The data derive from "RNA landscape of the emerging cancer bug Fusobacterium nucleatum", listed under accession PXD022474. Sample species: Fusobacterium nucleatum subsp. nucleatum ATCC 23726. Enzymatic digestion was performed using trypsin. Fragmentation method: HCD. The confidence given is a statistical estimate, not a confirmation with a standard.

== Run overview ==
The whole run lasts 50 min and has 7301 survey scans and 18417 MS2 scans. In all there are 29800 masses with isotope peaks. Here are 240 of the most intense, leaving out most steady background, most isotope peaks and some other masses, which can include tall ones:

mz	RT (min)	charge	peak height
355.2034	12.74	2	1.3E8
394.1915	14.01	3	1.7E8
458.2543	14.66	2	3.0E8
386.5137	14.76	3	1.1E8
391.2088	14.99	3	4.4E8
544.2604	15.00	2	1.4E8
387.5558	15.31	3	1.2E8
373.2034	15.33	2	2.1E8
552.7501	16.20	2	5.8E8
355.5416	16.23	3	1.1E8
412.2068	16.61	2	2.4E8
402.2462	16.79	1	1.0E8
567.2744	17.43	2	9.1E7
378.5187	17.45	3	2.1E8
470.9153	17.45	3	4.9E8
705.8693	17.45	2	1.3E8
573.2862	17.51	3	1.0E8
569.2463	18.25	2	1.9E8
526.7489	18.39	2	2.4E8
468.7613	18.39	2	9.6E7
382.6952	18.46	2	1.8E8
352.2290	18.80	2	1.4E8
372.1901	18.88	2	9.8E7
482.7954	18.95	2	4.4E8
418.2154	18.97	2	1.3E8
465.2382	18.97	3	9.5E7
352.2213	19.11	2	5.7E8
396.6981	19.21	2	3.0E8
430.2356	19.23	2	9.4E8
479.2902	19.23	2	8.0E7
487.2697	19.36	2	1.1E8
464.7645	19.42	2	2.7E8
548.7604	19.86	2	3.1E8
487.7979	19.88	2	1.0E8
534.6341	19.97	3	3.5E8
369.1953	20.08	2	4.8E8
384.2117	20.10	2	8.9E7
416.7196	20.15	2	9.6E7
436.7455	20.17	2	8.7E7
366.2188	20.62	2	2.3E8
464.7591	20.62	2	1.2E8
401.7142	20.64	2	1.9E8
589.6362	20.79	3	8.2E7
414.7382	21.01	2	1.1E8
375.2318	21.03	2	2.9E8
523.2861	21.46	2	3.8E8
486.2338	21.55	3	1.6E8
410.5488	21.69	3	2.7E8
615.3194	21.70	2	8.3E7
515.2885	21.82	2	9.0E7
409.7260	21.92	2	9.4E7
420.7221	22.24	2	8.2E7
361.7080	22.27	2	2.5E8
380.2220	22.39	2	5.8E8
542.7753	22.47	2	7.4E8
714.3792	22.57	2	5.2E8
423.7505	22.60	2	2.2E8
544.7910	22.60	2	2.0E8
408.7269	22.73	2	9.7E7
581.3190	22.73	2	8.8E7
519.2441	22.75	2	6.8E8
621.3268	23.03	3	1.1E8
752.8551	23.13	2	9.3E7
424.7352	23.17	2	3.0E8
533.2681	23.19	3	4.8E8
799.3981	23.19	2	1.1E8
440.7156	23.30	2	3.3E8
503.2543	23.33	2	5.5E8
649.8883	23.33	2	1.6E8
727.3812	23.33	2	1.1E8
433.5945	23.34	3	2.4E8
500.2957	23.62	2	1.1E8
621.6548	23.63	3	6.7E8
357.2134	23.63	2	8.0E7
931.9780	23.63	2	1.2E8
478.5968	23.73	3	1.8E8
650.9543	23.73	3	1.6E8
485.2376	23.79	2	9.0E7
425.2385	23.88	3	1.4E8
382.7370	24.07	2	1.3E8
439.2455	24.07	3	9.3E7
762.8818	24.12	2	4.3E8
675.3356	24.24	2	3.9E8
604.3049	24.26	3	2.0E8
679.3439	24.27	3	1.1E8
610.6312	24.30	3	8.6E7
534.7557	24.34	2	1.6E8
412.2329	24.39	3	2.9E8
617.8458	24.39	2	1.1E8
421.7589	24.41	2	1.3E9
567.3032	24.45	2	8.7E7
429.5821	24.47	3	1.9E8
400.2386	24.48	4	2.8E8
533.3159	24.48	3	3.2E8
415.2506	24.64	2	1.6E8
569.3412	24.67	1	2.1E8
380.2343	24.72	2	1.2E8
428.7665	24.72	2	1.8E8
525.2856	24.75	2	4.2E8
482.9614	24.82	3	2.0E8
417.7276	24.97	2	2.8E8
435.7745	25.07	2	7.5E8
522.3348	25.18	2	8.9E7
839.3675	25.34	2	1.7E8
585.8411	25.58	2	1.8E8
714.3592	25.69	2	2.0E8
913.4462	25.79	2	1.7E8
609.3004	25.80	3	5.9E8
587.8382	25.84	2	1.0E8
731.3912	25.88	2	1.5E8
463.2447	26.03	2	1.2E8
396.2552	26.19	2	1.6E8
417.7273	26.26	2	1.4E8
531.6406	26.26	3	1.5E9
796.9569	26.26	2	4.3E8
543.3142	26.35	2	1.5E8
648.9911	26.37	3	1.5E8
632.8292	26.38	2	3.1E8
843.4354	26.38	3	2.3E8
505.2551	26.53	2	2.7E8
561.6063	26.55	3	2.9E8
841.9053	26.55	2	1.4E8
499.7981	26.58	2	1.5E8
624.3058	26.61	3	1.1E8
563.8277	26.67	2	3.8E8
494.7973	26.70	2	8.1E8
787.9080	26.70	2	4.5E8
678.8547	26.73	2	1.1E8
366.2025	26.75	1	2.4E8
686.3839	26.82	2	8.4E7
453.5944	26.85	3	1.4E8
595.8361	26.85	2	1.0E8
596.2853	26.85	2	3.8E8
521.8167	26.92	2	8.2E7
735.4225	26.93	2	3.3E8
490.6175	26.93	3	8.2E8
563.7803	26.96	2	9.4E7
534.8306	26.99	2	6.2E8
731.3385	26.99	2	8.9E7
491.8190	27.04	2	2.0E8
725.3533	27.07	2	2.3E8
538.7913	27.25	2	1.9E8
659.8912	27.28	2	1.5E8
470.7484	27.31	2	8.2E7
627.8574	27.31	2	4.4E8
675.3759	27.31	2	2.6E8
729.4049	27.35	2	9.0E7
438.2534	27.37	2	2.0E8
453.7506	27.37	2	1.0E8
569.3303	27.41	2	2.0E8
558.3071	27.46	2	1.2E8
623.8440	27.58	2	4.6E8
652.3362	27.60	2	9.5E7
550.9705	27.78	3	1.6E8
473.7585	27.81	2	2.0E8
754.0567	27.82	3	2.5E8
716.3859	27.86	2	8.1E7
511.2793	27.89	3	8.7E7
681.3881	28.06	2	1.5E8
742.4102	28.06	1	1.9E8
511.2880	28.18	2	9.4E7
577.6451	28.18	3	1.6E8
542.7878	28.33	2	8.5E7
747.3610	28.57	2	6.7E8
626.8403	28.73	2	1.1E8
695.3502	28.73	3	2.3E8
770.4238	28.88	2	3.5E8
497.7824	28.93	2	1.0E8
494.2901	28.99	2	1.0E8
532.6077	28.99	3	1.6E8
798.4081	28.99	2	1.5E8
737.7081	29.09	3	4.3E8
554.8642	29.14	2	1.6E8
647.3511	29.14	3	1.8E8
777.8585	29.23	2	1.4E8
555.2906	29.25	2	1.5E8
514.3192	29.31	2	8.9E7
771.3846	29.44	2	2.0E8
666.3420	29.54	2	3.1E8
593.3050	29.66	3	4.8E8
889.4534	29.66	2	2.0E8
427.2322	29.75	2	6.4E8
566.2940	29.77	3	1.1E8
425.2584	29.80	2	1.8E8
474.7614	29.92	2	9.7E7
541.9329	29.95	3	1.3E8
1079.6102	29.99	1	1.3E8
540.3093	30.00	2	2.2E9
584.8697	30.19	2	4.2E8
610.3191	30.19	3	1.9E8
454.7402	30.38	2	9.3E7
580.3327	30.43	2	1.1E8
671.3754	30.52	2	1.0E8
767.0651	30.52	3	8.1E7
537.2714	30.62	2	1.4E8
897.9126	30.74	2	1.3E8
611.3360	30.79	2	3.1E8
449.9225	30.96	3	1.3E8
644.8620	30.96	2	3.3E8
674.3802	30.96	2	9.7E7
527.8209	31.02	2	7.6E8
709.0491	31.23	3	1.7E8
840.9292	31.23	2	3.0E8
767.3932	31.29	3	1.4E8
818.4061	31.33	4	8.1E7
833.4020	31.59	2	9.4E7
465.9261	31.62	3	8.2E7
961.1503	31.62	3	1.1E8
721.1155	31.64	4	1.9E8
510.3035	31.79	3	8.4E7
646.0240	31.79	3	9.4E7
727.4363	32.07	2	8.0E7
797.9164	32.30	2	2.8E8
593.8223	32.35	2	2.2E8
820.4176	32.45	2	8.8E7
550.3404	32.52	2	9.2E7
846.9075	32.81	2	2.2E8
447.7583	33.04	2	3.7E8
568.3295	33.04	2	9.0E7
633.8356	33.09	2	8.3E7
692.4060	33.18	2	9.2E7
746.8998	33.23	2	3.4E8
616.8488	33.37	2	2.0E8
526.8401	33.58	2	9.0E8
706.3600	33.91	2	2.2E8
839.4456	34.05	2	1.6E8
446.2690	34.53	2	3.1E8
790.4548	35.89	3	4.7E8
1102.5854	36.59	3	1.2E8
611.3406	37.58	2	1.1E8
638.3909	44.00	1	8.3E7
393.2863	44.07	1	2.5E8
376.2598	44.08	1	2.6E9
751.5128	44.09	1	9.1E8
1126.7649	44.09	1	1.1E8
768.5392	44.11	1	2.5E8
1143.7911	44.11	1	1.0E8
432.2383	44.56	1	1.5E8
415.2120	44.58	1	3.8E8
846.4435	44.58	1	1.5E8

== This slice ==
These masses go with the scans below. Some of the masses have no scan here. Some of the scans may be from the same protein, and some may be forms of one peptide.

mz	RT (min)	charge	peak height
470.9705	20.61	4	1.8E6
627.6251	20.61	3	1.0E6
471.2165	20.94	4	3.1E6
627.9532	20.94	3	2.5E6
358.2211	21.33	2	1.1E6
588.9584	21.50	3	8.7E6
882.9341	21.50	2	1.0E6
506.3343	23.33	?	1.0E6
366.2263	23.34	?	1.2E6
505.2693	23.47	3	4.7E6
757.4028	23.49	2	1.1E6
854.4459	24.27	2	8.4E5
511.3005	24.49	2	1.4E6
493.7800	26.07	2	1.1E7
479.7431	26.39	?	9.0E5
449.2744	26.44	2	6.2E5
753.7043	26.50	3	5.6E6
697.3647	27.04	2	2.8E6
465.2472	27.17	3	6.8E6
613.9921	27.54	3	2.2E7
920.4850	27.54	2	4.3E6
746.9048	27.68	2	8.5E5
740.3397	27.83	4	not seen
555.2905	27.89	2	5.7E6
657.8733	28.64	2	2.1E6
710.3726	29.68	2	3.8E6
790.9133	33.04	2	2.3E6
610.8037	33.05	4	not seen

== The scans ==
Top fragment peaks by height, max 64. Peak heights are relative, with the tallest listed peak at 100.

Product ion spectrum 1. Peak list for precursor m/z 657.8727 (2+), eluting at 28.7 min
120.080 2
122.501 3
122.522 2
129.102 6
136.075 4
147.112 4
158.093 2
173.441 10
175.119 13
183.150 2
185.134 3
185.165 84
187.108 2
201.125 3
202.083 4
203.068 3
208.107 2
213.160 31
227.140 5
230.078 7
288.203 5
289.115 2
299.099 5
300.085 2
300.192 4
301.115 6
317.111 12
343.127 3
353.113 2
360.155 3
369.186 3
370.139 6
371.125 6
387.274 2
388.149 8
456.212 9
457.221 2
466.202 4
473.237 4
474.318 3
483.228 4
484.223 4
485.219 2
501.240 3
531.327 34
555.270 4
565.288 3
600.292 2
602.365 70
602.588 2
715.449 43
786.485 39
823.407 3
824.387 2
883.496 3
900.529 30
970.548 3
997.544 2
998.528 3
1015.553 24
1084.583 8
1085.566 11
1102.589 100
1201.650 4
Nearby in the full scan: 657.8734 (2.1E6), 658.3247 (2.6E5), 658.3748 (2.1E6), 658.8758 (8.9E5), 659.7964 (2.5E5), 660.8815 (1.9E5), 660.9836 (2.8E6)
Candidates, best first:
#1 LVSN[Deamidated]NALAGSVLR - 0.99
Source protein: N-acetylglucosamine-6-phosphate deacetylase (nagA, D5RCG4)
Fragment annotation: y1-NH3 (158.093), y1 (175.119), a2 (185.165), int(VS) (187.108), int(N[Deamidated]N-CO) (202.083), int(SN[Deamidated]) (203.068), b2 (213.160), int(N[Deamidated]N) (230.078), y2 (288.203), int(SN[Deamidated]N-H2O) (299.099), b3 (300.192), int(N[Deamidated]NA) (301.115), int(SN[Deamidated]N) (317.111), y3 (387.274), int(SN[Deamidated]NA) (388.149), y5 (531.327), b6 (600.292), y6 (602.365), y7 (715.449), y8 (786.485), y9-NH3 (883.496), y9 (900.529), y10-H2O (997.544), y10-NH3 (998.528), y10 (1015.553), y11-H2O (1084.583), y11-NH3 (1085.566), y11 (1102.589), y12 (1201.650)

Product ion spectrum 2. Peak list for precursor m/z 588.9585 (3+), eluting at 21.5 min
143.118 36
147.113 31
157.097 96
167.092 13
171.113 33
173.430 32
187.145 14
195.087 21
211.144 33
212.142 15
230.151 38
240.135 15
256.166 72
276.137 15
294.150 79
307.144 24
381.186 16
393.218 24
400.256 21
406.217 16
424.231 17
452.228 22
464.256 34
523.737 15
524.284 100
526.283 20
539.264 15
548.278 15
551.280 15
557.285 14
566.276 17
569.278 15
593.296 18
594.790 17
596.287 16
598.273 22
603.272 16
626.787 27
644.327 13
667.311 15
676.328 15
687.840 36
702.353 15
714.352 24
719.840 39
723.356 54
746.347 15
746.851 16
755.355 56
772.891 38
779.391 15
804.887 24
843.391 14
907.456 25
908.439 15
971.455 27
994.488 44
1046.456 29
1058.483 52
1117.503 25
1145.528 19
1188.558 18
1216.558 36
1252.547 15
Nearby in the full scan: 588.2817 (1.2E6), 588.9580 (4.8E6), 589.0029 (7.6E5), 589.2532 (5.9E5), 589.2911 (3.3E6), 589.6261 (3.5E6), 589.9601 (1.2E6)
Candidates, best first:
#1 GVVASVGHSGASYEAVM[Oxidation]K - 0.99
Source protein: N-acetylglucosamine-6-phosphate deacetylase (nagA, D5RCG4)
Fragment annotation: y1 (147.113), b2 (157.097), y2-CH4SO (230.151), b3 (256.166), y2-H2O (276.137), y2 (294.150), int(SVGH) (381.186), y3 (393.218), y4-CH4SO (400.256), y4 (464.256), y11-CH4SO++ (566.276), y5 (593.296), y12-CH4SO++ (594.790), y11++ (598.273), y12++ (626.787), y13-H2O++ (667.311), y13++ (676.328), y14-CH4SO++ (687.840), y14++ (719.840), y15-CH4SO++ (723.356), y15-H2O++ (746.347), y15-NH3++ (746.851), y15++ (755.355), y16-CH4SO++ (772.891), y7-CH4SO (779.391), y16++ (804.887), y7 (843.391), y9-CH4SO (907.456), y9 (971.455), y10-CH4SO (994.488), y10 (1058.483), y12 (1252.547)

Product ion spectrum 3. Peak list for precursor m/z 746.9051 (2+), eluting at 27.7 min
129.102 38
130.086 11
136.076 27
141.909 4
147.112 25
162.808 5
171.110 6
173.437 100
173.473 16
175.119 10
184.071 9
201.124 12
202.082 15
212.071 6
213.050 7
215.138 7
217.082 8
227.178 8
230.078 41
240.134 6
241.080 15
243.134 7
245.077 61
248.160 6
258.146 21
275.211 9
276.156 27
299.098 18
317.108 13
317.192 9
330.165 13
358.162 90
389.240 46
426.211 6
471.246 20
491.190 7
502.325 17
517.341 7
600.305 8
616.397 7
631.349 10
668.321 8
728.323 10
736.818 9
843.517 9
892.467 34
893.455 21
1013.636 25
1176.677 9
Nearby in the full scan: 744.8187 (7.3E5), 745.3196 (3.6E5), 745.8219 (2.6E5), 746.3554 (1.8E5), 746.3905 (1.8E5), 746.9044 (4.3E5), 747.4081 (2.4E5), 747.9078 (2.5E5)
Candidates, best first:
#1 NDSYGLNIVELKK - 0.99
Source protein: Cytidylyltransferase (spsF, D5RFG0)
Fragment annotation: y1-H2O (129.102), y1-NH3 (130.086), Y immonium (136.076), y1 (147.112), a2 (202.082), b2-NH3 (213.050), b2 (230.078), y2 (275.211), b3-H2O (299.098), b3 (317.108), y4 (517.341), y5 (616.397), y7 (843.517), y9 (1013.636), y10 (1176.677)

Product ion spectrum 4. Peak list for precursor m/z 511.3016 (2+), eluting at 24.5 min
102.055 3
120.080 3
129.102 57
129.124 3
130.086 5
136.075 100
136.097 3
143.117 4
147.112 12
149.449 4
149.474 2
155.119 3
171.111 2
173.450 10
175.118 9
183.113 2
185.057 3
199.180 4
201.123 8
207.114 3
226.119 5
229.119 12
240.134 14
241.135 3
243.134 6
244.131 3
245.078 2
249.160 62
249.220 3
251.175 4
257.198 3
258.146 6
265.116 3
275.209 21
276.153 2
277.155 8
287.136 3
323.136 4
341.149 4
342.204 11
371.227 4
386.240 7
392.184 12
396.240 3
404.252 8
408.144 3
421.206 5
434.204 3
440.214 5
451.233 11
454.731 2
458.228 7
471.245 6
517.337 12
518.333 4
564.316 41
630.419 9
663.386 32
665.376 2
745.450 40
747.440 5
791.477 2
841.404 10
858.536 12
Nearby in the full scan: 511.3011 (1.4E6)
Candidates, best first:
#1 YLDIIEKK - 0.99
Source protein: Cytidylyltransferase (spsF, D5RFG0)
Fragment annotation: E immonium (102.055), y1-H2O (129.102), y1-NH3 (130.086), Y immonium (136.075), y1 (147.112), int(LD-CO) (201.123), int(LD) (229.119), int(EK-H2O) (240.134), int(IE) (243.134), a2 (249.160), y2-H2O (257.198), int(EK) (258.146), y2 (275.209), b2 (277.155), int(LDI) (342.204), int(IEK) (371.227), y3-H2O (386.240), b3 (392.184), y3 (404.252), int(DIIE) (471.245), y4 (517.337), y5 (630.419), y6 (745.450), y7 (858.536)

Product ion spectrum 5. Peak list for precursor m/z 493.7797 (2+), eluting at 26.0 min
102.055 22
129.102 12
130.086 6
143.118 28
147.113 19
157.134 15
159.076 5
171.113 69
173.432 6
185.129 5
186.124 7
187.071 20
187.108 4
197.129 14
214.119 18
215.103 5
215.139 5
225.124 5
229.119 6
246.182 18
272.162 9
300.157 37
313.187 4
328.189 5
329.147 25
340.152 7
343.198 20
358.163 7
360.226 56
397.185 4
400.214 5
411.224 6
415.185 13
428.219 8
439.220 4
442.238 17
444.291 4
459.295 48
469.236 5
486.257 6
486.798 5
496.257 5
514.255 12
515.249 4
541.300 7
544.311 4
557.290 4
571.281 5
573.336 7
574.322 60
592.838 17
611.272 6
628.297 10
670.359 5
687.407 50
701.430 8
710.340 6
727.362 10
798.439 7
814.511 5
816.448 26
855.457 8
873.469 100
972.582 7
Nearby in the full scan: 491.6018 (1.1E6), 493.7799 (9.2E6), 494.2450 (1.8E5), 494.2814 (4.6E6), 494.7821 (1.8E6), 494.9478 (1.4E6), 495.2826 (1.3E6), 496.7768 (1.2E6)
Candidates, best first:
#1 LGELDVNVK - 0.99
Source protein: N-acetylglucosamine-6-phosphate deacetylase (nagA, D5RCG4)
Fragment annotation: E immonium (102.055), y1-H2O (129.102), y1-NH3 (130.086), a2 (143.118), y1 (147.113), int(GE-CO) (159.076), b2 (171.113), int(VN-CO) (186.124), int(GE) (187.071), int(DV-CO) (187.108), int(VN) (214.119), int(DV) (215.103), int(LD) (229.119), y2 (246.182), a3 (272.162), b3 (300.157), int(VNV) (313.187), int(LDV) (328.189), int(DVN) (329.147), int(ELD-H2O) (340.152), y3-NH3 (343.198), int(ELD) (358.163), y3 (360.226), y7-NH3++ (400.214), int(GELD) (415.185), int(DVNV) (428.219), y4 (459.295), y5-NH3 (557.290), y5 (574.322), y6 (687.407), y7-H2O (798.439), y7 (816.448), y8-H2O (855.457), y8 (873.469)

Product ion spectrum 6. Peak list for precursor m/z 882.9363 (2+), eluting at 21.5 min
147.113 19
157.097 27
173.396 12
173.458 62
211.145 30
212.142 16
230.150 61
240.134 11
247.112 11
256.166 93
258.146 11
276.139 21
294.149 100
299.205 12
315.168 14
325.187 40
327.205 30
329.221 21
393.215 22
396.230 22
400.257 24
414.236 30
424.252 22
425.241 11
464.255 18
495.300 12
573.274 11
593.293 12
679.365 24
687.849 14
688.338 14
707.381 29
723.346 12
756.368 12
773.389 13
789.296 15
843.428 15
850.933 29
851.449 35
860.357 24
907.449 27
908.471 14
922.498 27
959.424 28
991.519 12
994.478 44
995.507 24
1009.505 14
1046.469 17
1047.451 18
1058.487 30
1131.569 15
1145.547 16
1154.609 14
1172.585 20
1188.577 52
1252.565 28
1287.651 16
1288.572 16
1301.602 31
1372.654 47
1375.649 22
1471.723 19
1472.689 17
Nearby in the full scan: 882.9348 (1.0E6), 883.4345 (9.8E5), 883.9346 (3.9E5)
Same neutral mass as scan 2, at another charge and at about the same time. Recurring here: that scan's b3, y1, y2, y3, y4, y5, y10 and y12.
Candidates, best first:
#1 GVVASVGHSGASYEAVM[Oxidation]K - 0.99
Source protein: N-acetylglucosamine-6-phosphate deacetylase (nagA, D5RCG4)
Fragment annotation: y1 (147.113), b2 (157.097), y2-CH4SO (230.150), int(VAS-H2O) (240.134), int(VM[Oxidation]) (247.112), b3 (256.166), int(VAS) (258.146), y2-H2O (276.139), y2 (294.149), int(ASVG) (315.168), b4 (327.205), y3-CH4SO (329.221), y3 (393.215), b5-H2O (396.230), y4-CH4SO (400.257), b5 (414.236), y4 (464.255), b6-H2O (495.300), y5 (593.293), b8 (707.381), y6 (756.368), prec-CH4SO++ (850.933), b10 (851.449), y9-CH4SO (907.449), b12 (1009.505), y10 (1058.487), b13 (1172.585), y12 (1252.565), b14 (1301.602), b15 (1372.654), b16 (1471.723)

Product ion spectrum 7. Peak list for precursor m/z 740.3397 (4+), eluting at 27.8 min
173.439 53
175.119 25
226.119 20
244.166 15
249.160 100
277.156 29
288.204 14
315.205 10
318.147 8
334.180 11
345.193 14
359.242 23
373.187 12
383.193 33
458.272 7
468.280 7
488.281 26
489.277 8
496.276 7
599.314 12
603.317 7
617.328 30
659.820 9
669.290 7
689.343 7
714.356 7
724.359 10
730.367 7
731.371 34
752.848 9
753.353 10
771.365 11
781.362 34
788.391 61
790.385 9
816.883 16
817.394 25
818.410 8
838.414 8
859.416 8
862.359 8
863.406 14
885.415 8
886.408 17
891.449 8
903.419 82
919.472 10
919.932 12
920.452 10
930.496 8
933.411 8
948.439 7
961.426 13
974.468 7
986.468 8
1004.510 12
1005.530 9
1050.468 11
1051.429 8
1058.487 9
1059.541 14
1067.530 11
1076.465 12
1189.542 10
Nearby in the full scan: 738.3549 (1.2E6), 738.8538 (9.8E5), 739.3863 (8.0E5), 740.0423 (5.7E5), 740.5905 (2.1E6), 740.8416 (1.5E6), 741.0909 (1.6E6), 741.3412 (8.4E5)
Candidates, best first:
#1 YLGPAFIDVHTHGADGADAM[Oxidation]DGNEEALR - 0.90
Source protein: N-acetylglucosamine-6-phosphate deacetylase (nagA, D5RCG4)
Fragment annotation: y1 (175.119), int(GPA) (226.119), a2 (249.160), b2 (277.156), y2 (288.204), b3 (334.180), y3 (359.242), int(GPAF) (373.187), y4 (488.281), y5-H2O (599.314), y5 (617.328), y6 (731.371), y7-NH3 (771.365), y7 (788.391), b16-H2O++ (817.394), y8-H2O (885.415), y8 (903.419), y9 (1050.468)

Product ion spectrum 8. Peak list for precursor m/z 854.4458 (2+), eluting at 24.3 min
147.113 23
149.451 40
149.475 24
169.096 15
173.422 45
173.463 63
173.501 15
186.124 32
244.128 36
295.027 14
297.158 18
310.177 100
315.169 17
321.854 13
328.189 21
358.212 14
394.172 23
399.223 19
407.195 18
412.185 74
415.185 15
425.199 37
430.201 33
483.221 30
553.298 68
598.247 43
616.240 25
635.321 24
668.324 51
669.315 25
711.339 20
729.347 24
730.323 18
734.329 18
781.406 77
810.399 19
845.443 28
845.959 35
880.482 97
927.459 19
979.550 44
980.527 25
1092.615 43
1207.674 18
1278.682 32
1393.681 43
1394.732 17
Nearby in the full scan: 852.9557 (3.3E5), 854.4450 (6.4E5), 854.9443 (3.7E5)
Candidates, best first:
#1 EGKDADLVVLDKDYK - 0.99
Source protein: N-acetylglucosamine-6-phosphate deacetylase (nagA, D5RCG4)
Fragment annotation: y1 (147.113), int(GK) (186.124), int(KD) (244.128), b3-H2O (297.158), y2 (310.177), b3 (315.169), int(DLV) (328.189), int(ADLV) (399.223), y3-H2O (407.195), b4-H2O (412.185), int(DADL) (415.185), y3 (425.199), b4 (430.201), b5-H2O (483.221), y4 (553.298), b6-H2O (598.247), y5 (668.324), b7-H2O (711.339), b7 (729.347), y6 (781.406), b8-H2O (810.399), prec-H2O++ (845.443), y7 (880.482), y8 (979.550), y9 (1092.615), y10 (1207.674), y11 (1278.682)

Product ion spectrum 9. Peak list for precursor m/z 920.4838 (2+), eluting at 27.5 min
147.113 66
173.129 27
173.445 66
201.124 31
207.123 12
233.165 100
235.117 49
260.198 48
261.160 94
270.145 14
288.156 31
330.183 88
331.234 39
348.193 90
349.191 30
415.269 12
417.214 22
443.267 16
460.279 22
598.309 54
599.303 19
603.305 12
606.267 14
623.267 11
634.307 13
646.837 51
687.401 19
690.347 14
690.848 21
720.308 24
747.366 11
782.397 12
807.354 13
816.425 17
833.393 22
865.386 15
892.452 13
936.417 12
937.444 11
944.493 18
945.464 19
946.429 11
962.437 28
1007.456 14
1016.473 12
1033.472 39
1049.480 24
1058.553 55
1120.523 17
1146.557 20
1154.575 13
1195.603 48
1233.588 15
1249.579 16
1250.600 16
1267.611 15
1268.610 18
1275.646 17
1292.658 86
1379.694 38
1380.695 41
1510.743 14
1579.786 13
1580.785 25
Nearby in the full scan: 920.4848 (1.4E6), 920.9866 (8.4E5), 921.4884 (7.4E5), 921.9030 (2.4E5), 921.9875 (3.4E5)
Candidates, best first:
#1 LFSISPHNQENLEAIK - 0.99
Source protein: N-acetylglucosamine-6-phosphate deacetylase (nagA, D5RCG4)
Fragment annotation: y1 (147.113), int(SI-CO) (173.129), int(SI) (201.124), a2 (233.165), y2 (260.198), b2 (261.160), int(SIS-H2O) (270.145), int(SIS) (288.156), b3-H2O (330.183), y3 (331.234), b3 (348.193), b4-H2O (443.267), y4 (460.279), y10++ (598.309), int(PHNQE) (606.267), b11++ (634.307), y11++ (646.837), y6 (687.401), y12++ (690.347), b12++ (690.848), int(PHNQEN) (720.308), y8 (944.493), y9 (1058.553), y10 (1195.603), b11-H2O (1249.579), b11-NH3 (1250.600), b11 (1267.611), b11 M+1 (1268.610), y11-NH3 (1275.646), y11 (1292.658), y12 (1379.694), b12 (1380.695), y14 (1579.786), b14 (1580.785)

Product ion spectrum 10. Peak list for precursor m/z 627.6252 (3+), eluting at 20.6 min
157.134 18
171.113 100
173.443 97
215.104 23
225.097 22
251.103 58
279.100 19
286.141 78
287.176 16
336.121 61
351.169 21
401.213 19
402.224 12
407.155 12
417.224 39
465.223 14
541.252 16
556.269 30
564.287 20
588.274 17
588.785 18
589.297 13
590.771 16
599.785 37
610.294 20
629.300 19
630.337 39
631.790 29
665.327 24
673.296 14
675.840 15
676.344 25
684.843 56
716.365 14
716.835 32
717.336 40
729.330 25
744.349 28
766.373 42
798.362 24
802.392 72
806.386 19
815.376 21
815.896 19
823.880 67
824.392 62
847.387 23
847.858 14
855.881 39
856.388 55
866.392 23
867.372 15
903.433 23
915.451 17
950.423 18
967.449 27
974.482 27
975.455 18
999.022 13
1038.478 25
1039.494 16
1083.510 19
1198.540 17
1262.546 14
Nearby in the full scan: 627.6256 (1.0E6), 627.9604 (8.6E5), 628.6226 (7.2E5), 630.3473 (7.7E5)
Candidates, best first:
#1 AVDYGLSHATHTYNGM[Oxidation]K - 0.99
Source protein: N-acetylglucosamine-6-phosphate deacetylase (nagA, D5RCG4)
Fragment annotation: b2 (171.113), b3 (286.141), int(DYG) (336.121), y3 (351.169), y4 (465.223), y10-CH4SO++ (556.269), y10++ (588.274), y11-CH4SO++ (599.785), y11++ (631.790), y6-CH4SO (665.327), y13-CH4SO++ (684.843), y13++ (716.835), y13++ M+1 (717.336), y6 (729.330), y14-CH4SO++ (766.373), y14++ (798.362), y7-CH4SO (802.392), y15-NH3++ (847.387), y15++ (855.881), y15++ M+1 (856.388), y7 (866.392), y8-CH4SO (903.433), y8-NH3 (950.423), y8 (967.449), y9 (1038.478), y11 (1262.546)

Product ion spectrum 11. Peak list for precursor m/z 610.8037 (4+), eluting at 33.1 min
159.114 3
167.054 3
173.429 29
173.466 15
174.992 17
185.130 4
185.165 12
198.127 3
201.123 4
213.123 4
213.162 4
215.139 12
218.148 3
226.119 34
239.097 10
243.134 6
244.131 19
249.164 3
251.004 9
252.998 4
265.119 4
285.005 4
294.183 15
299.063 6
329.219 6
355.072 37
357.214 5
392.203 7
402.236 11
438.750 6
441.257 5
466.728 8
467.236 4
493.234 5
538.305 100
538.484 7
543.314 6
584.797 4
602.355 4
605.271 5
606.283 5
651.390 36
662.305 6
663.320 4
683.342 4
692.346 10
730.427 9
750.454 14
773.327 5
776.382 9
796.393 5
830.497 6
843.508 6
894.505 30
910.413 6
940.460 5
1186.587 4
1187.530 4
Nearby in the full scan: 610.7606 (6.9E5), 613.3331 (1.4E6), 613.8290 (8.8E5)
Candidates, best first:
#1 IEYSIDKLYEYLDDHPDIAK - 0.90
Source protein: Cytidylyltransferase (spsF, D5RFG0)
Fragment annotation: y2-NH3 (201.123), a2 (215.139), y2 (218.148), b2 (243.134), b4 (493.234), y5 (543.314), y10-H2O++ (584.797), y19+++ (776.382), y13++ (796.393), y8 (910.413), b15-H2O++ (940.460), y10 (1186.587)

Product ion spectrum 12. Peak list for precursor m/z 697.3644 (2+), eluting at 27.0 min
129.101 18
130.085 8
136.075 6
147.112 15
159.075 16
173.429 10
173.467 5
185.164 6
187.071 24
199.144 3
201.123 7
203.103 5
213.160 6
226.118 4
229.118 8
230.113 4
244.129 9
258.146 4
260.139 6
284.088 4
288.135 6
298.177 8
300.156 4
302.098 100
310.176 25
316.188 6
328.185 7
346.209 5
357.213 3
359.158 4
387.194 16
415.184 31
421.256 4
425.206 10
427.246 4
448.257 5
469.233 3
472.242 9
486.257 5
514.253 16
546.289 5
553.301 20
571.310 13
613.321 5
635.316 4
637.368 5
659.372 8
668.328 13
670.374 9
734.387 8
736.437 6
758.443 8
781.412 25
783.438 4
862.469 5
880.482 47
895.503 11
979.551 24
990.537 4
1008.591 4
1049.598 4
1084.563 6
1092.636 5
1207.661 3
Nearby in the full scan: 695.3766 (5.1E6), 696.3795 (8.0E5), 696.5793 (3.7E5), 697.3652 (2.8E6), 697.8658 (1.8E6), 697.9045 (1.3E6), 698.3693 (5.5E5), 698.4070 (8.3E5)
Against scan 8, the neutral mass is about 314.16 Da lighter. Shared peaks include scan 8's y3, y4, y5, y6, y7, y8, y9 and y10. Moved by the same mass: scan 8's b7 to 415.184 (b4 here).
Candidates, best first:
#1 DADLVVLDKDYK - 0.99
Source protein: N-acetylglucosamine-6-phosphate deacetylase (nagA, D5RCG4)
Fragment annotation: y1-H2O (129.101), y1-NH3 (130.085), Y immonium (136.075), y1 (147.112), a2 (159.075), int(LV-CO) (185.164), b2 (187.071), int(VV) (199.144), int(DL-CO) (201.123), int(LV) (213.160), int(DL) (229.118), int(DK) (244.129), b3-H2O (284.088), int(ADL) (300.156), b3 (302.098), y2 (310.176), int(LDK) (357.213), int(DKD) (359.158), b4 (415.184), y3 (425.206), int(LDKD) (472.242), a5 (486.257), b5 (514.253), y4 (553.301), b6 (613.321), y5 (668.328), y6 (781.412), y7-H2O (862.469), y7 (880.482), y8 (979.551), b10 (1084.563), y9 (1092.636), y10 (1207.661)
Likely co-fragmented peptide: TTLALHVIAEAQK/2 at m/z 697.90, with b2 (203.103), b3 (316.188), y3 (346.209), y5 (546.289), b6 (637.368), y6 (659.372), b7 (736.437), y7 (758.443), y8 (895.503), y9 (1008.591), b10 (1049.598)

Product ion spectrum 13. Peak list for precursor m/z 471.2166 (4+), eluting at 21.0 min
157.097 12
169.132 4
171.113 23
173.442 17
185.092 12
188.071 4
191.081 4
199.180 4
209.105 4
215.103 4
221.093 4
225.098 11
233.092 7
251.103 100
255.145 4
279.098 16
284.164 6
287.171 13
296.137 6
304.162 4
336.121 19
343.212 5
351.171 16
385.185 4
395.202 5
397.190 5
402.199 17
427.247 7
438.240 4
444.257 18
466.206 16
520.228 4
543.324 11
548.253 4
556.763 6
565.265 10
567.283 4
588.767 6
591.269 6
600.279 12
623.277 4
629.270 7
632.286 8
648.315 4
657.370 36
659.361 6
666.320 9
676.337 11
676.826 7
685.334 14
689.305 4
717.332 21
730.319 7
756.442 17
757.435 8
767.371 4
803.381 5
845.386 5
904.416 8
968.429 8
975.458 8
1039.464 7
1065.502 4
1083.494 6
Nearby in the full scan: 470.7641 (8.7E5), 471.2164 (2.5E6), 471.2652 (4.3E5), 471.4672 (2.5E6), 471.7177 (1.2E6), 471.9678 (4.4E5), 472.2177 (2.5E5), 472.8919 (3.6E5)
Compared with scan 10, this peptide measures about 0.98 Da heavier. Shared peaks include scan 10's b2 and y3. Moved by the same mass, divided by the ion's charge: that scan's y4 to 466.206, y6 to 730.319, y8 to 968.429, y9 to 1039.464, y10++ to 588.767.
Candidates, best first:
#1 AVDYGLSHATHTYN[Deamidated]GM[Oxidation]K - 0.99
Source protein: N-acetylglucosamine-6-phosphate deacetylase (nagA, D5RCG4)
Fragment annotation: b2 (171.113), y3 (351.171), y4 (466.206), y9++ (520.228), y10++ (588.767), y11-H2O++ (623.277), y5 (629.270), y11++ (632.286), y6-CH4SO (666.320), y13-CH4SO++ (685.334), y13++ (717.332), y6 (730.319), y7-CH4SO (803.381), y8 (968.429), y9 (1039.464)

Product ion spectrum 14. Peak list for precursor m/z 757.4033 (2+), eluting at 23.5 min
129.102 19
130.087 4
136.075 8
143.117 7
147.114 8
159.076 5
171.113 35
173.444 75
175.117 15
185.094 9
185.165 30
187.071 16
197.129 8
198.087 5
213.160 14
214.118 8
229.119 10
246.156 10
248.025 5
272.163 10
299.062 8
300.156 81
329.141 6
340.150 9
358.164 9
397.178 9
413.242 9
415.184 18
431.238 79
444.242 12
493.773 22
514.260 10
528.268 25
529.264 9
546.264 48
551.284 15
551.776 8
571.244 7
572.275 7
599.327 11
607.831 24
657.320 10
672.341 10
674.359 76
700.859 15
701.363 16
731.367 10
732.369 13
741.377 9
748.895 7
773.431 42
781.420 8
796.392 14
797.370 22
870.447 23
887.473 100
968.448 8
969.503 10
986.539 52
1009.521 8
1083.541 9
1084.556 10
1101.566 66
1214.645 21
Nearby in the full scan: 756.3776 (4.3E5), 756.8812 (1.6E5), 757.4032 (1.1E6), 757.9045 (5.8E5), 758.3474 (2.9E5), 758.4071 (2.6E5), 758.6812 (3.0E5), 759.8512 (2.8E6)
Compared with scan 5, this peptide measures about 527.25 Da heavier. Shared peaks include scan 5's b2 and b3. Moved by the same mass: scan 5's y1 to 674.359 (y6 here), y2 to 773.431 (y7 here), y3 to 887.473 (y8 here), y4 to 986.539 (y9 here), y5 to 1101.566 (y10 here).
Candidates, best first:
#1 LGELDVNVKDGQAR - 0.99
Source protein: N-acetylglucosamine-6-phosphate deacetylase (nagA, D5RCG4)
Fragment annotation: a2 (143.117), int(GE-CO) (159.076), b2 (171.113), y1 (175.117), int(GE) (187.071), int(VN) (214.118), int(LD) (229.119), y2 (246.156), a3 (272.163), b3 (300.156), int(ELD-H2O) (340.150), int(ELD) (358.164), b4 (413.242), int(GELD) (415.184), y4 (431.238), y8++ (444.242), y9++ (493.773), b5 (528.268), y5 (546.264), y10++ (551.284), y11++ (607.831), y12++ (672.341), y6 (674.359), y13++ (700.859), y13++ M+1 (701.363), b7 (741.377), prec-NH3++ (748.895), y7 (773.431), y8-NH3 (870.447), y8 (887.473), y9-NH3 (969.503), y9 (986.539), y10-H2O (1083.541), y10 (1101.566), y11 (1214.645)

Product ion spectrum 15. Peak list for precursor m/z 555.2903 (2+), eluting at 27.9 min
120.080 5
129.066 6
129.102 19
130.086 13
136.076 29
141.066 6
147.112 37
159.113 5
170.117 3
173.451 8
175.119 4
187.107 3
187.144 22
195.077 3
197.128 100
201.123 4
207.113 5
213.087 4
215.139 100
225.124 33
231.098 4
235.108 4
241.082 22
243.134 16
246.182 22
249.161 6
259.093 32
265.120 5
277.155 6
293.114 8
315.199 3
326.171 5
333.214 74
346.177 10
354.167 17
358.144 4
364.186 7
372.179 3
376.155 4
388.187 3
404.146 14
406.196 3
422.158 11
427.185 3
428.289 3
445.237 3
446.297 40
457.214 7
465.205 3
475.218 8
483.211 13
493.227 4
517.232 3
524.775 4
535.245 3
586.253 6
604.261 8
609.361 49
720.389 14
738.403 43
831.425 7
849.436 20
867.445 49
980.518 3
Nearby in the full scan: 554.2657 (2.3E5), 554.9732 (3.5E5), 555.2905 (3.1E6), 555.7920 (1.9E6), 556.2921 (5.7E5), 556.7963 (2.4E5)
Candidates, best first:
#1 ELEEYLSVK - 0.85
#2 EIEEYLSVK - 0.15
The sequence fits with Ile and with Leu.
Source protein: N-acetylglucosamine-6-phosphate deacetylase (nagA, D5RCG4)
Fragment annotation under the best match: y1-H2O (129.102), y1-NH3 (130.086), Y immonium (136.076), y1 (147.112), int(SV-CO) (159.113), int(SV) (187.107), int(LS) (201.123), a2 (215.139), b2-H2O (225.124), int(EE-CO) (231.098), int(EE-H2O) (241.082), b2 (243.134), y2 (246.182), int(YL-CO) (249.161), int(EE) (259.093), int(EY-CO) (265.120), int(YL) (277.155), int(EY) (293.114), y3-H2O (315.199), y3 (333.214), int(YLS-H2O) (346.177), b3-H2O (354.167), int(YLS) (364.186), b3 (372.179), int(EYL-H2O) (388.187), int(EEY-H2O) (404.146), int(EYL) (406.196), int(EEY) (422.158), y4-H2O (428.289), y4 (446.297), b4-H2O (483.211), int(EYLS) (493.227), y5 (609.361), y6-H2O (720.389), y6 (738.403), y7-H2O (849.436), y7 (867.445)

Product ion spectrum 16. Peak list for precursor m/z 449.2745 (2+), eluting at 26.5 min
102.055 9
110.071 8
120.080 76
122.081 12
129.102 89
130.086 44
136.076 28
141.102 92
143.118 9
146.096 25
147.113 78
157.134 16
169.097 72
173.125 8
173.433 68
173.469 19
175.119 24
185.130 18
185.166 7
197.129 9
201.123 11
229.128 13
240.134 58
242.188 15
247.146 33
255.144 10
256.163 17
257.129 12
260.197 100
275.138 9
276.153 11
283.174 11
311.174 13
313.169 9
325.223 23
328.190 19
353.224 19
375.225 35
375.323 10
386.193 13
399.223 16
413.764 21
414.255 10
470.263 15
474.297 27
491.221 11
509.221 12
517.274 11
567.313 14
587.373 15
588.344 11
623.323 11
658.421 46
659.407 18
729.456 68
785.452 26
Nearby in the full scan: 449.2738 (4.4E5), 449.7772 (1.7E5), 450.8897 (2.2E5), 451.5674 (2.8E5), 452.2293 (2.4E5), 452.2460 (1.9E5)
Candidates, best first:
#1 APAAIVDLK - 0.99
Source protein: BD-FAE-like domain-containing protein (HMPREF0397_0259, D5RAM4)
Fragment annotation: y1-H2O (129.102), y1-NH3 (130.086), a2 (141.102), y1 (147.113), int(AI-CO) (157.134), b2 (169.097), int(AI) (185.130), b3 (240.134), y2-H2O (242.188), y2 (260.197), b4 (311.174), int(IVD) (328.190), y3 (375.225), int(AIVD) (399.223), y8++ (413.764), y4 (474.297), int(PAAIVD) (567.313), y5 (587.373), y6 (658.421), y7 (729.456)

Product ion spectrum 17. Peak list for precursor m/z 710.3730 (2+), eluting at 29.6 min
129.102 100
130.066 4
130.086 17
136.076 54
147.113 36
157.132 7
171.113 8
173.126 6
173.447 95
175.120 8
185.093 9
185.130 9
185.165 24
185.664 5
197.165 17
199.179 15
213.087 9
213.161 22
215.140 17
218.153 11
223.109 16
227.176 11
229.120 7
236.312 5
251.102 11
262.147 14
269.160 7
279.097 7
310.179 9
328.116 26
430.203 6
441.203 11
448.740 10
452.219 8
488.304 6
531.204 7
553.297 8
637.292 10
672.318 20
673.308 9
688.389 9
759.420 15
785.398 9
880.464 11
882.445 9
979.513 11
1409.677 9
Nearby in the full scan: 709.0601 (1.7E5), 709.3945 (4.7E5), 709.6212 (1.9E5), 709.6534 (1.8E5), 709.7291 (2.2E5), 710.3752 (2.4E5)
Compared with scan 12, the neutral mass is about 26.02 Da heavier. Recurring here: scan 12's y1, y2, y4 and y7. Shifted by that mass: scan 12's b2 to 213.087, b3 to 328.116, b4 to 441.203.
Candidates, best first:
#1 [Delta:H(2)C(2)]-DADLVVLDKDYK - 0.75
#2 something else - 0.25
Source protein: N-acetylglucosamine-6-phosphate deacetylase (nagA, D5RCG4), if the peptide is right
Fragment annotation: y1-H2O (129.102), y1-NH3 (130.086), Y immonium (136.076), y1 (147.113), a2 (185.093), b2 (213.087), y2 (310.179), b3 (328.116), b4 (441.203), y4 (553.297), y7 (880.464)

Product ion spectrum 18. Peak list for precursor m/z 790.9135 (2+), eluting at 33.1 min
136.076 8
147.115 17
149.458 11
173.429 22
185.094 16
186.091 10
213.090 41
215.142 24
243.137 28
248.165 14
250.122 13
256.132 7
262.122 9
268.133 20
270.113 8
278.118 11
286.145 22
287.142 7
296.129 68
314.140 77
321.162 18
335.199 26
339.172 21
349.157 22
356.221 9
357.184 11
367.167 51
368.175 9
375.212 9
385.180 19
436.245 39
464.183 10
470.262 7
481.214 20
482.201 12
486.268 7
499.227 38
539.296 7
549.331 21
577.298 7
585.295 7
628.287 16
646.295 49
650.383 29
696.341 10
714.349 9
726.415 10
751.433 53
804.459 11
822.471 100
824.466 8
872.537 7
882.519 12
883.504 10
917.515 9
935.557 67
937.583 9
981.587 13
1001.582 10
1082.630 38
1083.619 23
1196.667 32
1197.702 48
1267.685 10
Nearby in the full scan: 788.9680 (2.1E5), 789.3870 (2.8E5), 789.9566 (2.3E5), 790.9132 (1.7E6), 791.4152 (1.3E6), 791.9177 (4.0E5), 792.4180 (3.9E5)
Candidates, best first:
#1 [Delta:H(2)C(2)]-EGTANFLATTLTSTK - 0.90
Source protein: N-acetylglucosamine-6-phosphate deacetylase (nagA, D5RCG4)
Fragment annotation: y1 (147.115), a2 (185.094), int(AN) (186.091), b2 (213.090), int(TL) (215.142), y2 (248.165), int(NF) (262.122), a3 (286.145), int(TAN) (287.142), b3-H2O (296.129), b3 (314.140), y3 (335.199), a4 (357.184), b4-H2O (367.167), int(NFL) (375.212), b4 (385.180), y4 (436.245), b5-H2O (481.214), b5-NH3 (482.201), b5 (499.227), y5 (549.331), b6-H2O (628.287), b6 (646.295), y6 (650.383), y7 (751.433), y8-H2O (804.459), y8 (822.471), y9 (935.557), y10 (1082.630), y11 (1196.667)

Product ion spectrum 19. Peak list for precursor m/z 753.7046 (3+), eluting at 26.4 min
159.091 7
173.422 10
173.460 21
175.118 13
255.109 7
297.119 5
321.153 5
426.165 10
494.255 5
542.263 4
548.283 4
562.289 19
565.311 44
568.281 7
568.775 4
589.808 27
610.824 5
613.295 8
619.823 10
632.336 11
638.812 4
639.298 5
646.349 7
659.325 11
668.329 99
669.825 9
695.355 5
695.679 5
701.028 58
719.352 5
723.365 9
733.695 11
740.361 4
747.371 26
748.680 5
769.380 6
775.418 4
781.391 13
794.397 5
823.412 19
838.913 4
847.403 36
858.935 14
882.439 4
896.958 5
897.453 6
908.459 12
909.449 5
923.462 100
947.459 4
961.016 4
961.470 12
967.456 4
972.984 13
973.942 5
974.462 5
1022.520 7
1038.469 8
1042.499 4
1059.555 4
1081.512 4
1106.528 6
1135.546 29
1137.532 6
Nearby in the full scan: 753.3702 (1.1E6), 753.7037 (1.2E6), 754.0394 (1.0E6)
Candidates, best first:
#1 IVN[Deamidated]YGTISVTGDDGIGMYAVGR - 0.35
#2 something else - 0.65
Source protein: Autotransporter domain-containing protein (CJ209_00550, A0A2N6TNE5), if the peptide is right
Fragment annotation: y1 (175.118), y5-NH3 (548.283), y5 (565.311), y15-H2O++ (740.361), y17-H2O++ (847.403), y9 (923.462)

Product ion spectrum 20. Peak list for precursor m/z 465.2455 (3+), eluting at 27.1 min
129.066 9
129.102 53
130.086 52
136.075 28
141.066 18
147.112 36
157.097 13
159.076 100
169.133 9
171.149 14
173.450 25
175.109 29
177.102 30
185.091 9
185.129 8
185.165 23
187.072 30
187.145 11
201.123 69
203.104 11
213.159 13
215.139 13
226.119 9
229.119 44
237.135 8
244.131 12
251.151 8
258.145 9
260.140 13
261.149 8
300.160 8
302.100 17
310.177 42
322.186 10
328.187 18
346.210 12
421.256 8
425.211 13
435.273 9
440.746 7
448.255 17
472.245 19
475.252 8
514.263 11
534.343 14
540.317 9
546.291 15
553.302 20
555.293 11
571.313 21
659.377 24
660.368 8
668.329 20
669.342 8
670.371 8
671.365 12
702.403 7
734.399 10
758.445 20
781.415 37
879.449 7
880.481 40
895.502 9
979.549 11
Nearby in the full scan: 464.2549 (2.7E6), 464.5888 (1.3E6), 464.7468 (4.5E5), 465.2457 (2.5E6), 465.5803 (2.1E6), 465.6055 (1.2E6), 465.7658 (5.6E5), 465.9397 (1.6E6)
Same neutral mass as scan 12, at another charge and at about the same time. Recurring here: scan 12's y1, y2, y3, y4, y5, y6, y7 and y8.
Candidates, best first:
#1 DADLVVLDKDYK - 0.99
Source protein: N-acetylglucosamine-6-phosphate deacetylase (nagA, D5RCG4)
Fragment annotation: y1-H2O (129.102), y1-NH3 (130.086), Y immonium (136.075), y1 (147.112), a2 (159.076), b2 (187.072), int(ADL) (300.160), b3 (302.100), y2 (310.177), int(DLV) (328.187), y3 (425.211), y7++ (440.746), int(LDKD) (472.245), y4 (553.302), y5 (668.329), y6 (781.415), y7 (880.481), y8 (979.549)
Likely co-fragmented peptide: TTLALHVIAEAQK/3 at m/z 465.61, with b2 (203.104), y3 (346.210), y4 (475.252), y5 (546.291), y6 (659.377), y7 (758.445), y8 (895.502)

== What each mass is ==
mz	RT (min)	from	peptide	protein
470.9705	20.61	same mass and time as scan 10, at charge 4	AVDYGLSHATHTYNGM[Oxidation]K	nagA
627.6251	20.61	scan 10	AVDYGLSHATHTYNGM[Oxidation]K	nagA
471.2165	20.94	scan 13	AVDYGLSHATHTYN[Deamidated]GM[Oxidation]K	nagA
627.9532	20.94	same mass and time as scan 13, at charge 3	AVDYGLSHATHTYN[Deamidated]GM[Oxidation]K	nagA
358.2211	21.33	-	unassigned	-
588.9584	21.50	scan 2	GVVASVGHSGASYEAVM[Oxidation]K	nagA
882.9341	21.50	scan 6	GVVASVGHSGASYEAVM[Oxidation]K	nagA
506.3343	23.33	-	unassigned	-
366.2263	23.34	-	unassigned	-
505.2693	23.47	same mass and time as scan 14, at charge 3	LGELDVNVKDGQAR	nagA
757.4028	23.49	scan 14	LGELDVNVKDGQAR	nagA
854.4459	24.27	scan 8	EGKDADLVVLDKDYK	nagA
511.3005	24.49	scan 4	YLDIIEKK	spsF
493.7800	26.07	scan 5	LGELDVNVK	nagA
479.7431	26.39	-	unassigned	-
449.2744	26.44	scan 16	APAAIVDLK	BD-FAE-like domain-containing protein (D5RAM4)
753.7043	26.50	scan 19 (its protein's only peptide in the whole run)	IVN[Deamidated]YGTISVTGDDGIGMYAVGR (only a guess)	Autotransporter domain-containing protein (A0A2N6TNE5), if the peptide is right (rests on one peptide)
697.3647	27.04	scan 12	DADLVVLDKDYK	nagA
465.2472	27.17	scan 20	DADLVVLDKDYK	nagA
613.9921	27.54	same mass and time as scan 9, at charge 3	LFSISPHNQENLEAIK	nagA
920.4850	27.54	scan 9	LFSISPHNQENLEAIK	nagA
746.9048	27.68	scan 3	NDSYGLNIVELKK	spsF
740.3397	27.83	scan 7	YLGPAFIDVHTHGADGADAM[Oxidation]DGNEEALR	nagA
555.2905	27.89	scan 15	ELEEYLSVK	nagA
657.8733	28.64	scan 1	LVSN[Deamidated]NALAGSVLR	nagA
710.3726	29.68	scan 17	[Delta:H(2)C(2)]-DADLVVLDKDYK (uncertain)	nagA, if the peptide is right
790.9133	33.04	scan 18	[Delta:H(2)C(2)]-EGTANFLATTLTSTK	nagA
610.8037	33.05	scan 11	IEYSIDKLYEYLDDHPDIAK	spsF

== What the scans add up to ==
- Scans 1, 2, 5, 6, 7, 8, 9, 10, 12, 13, 14, 15, 18 and 20: 11 peptides of N-acetylglucosamine-6-phosphate deacetylase (nagA, D5RCG4). These scans cover residues 54-81, 90-104, 157-165, 171-186, 192-226, 292-318 and 357-371 of its 386 residues. Scan 17 may belong here too.
- Scans 3, 4 and 11: 3 peptides of Cytidylyltransferase (spsF, D5RFG0). These scans cover residues 300-312, 419-426 and 547-566 of its 595 residues.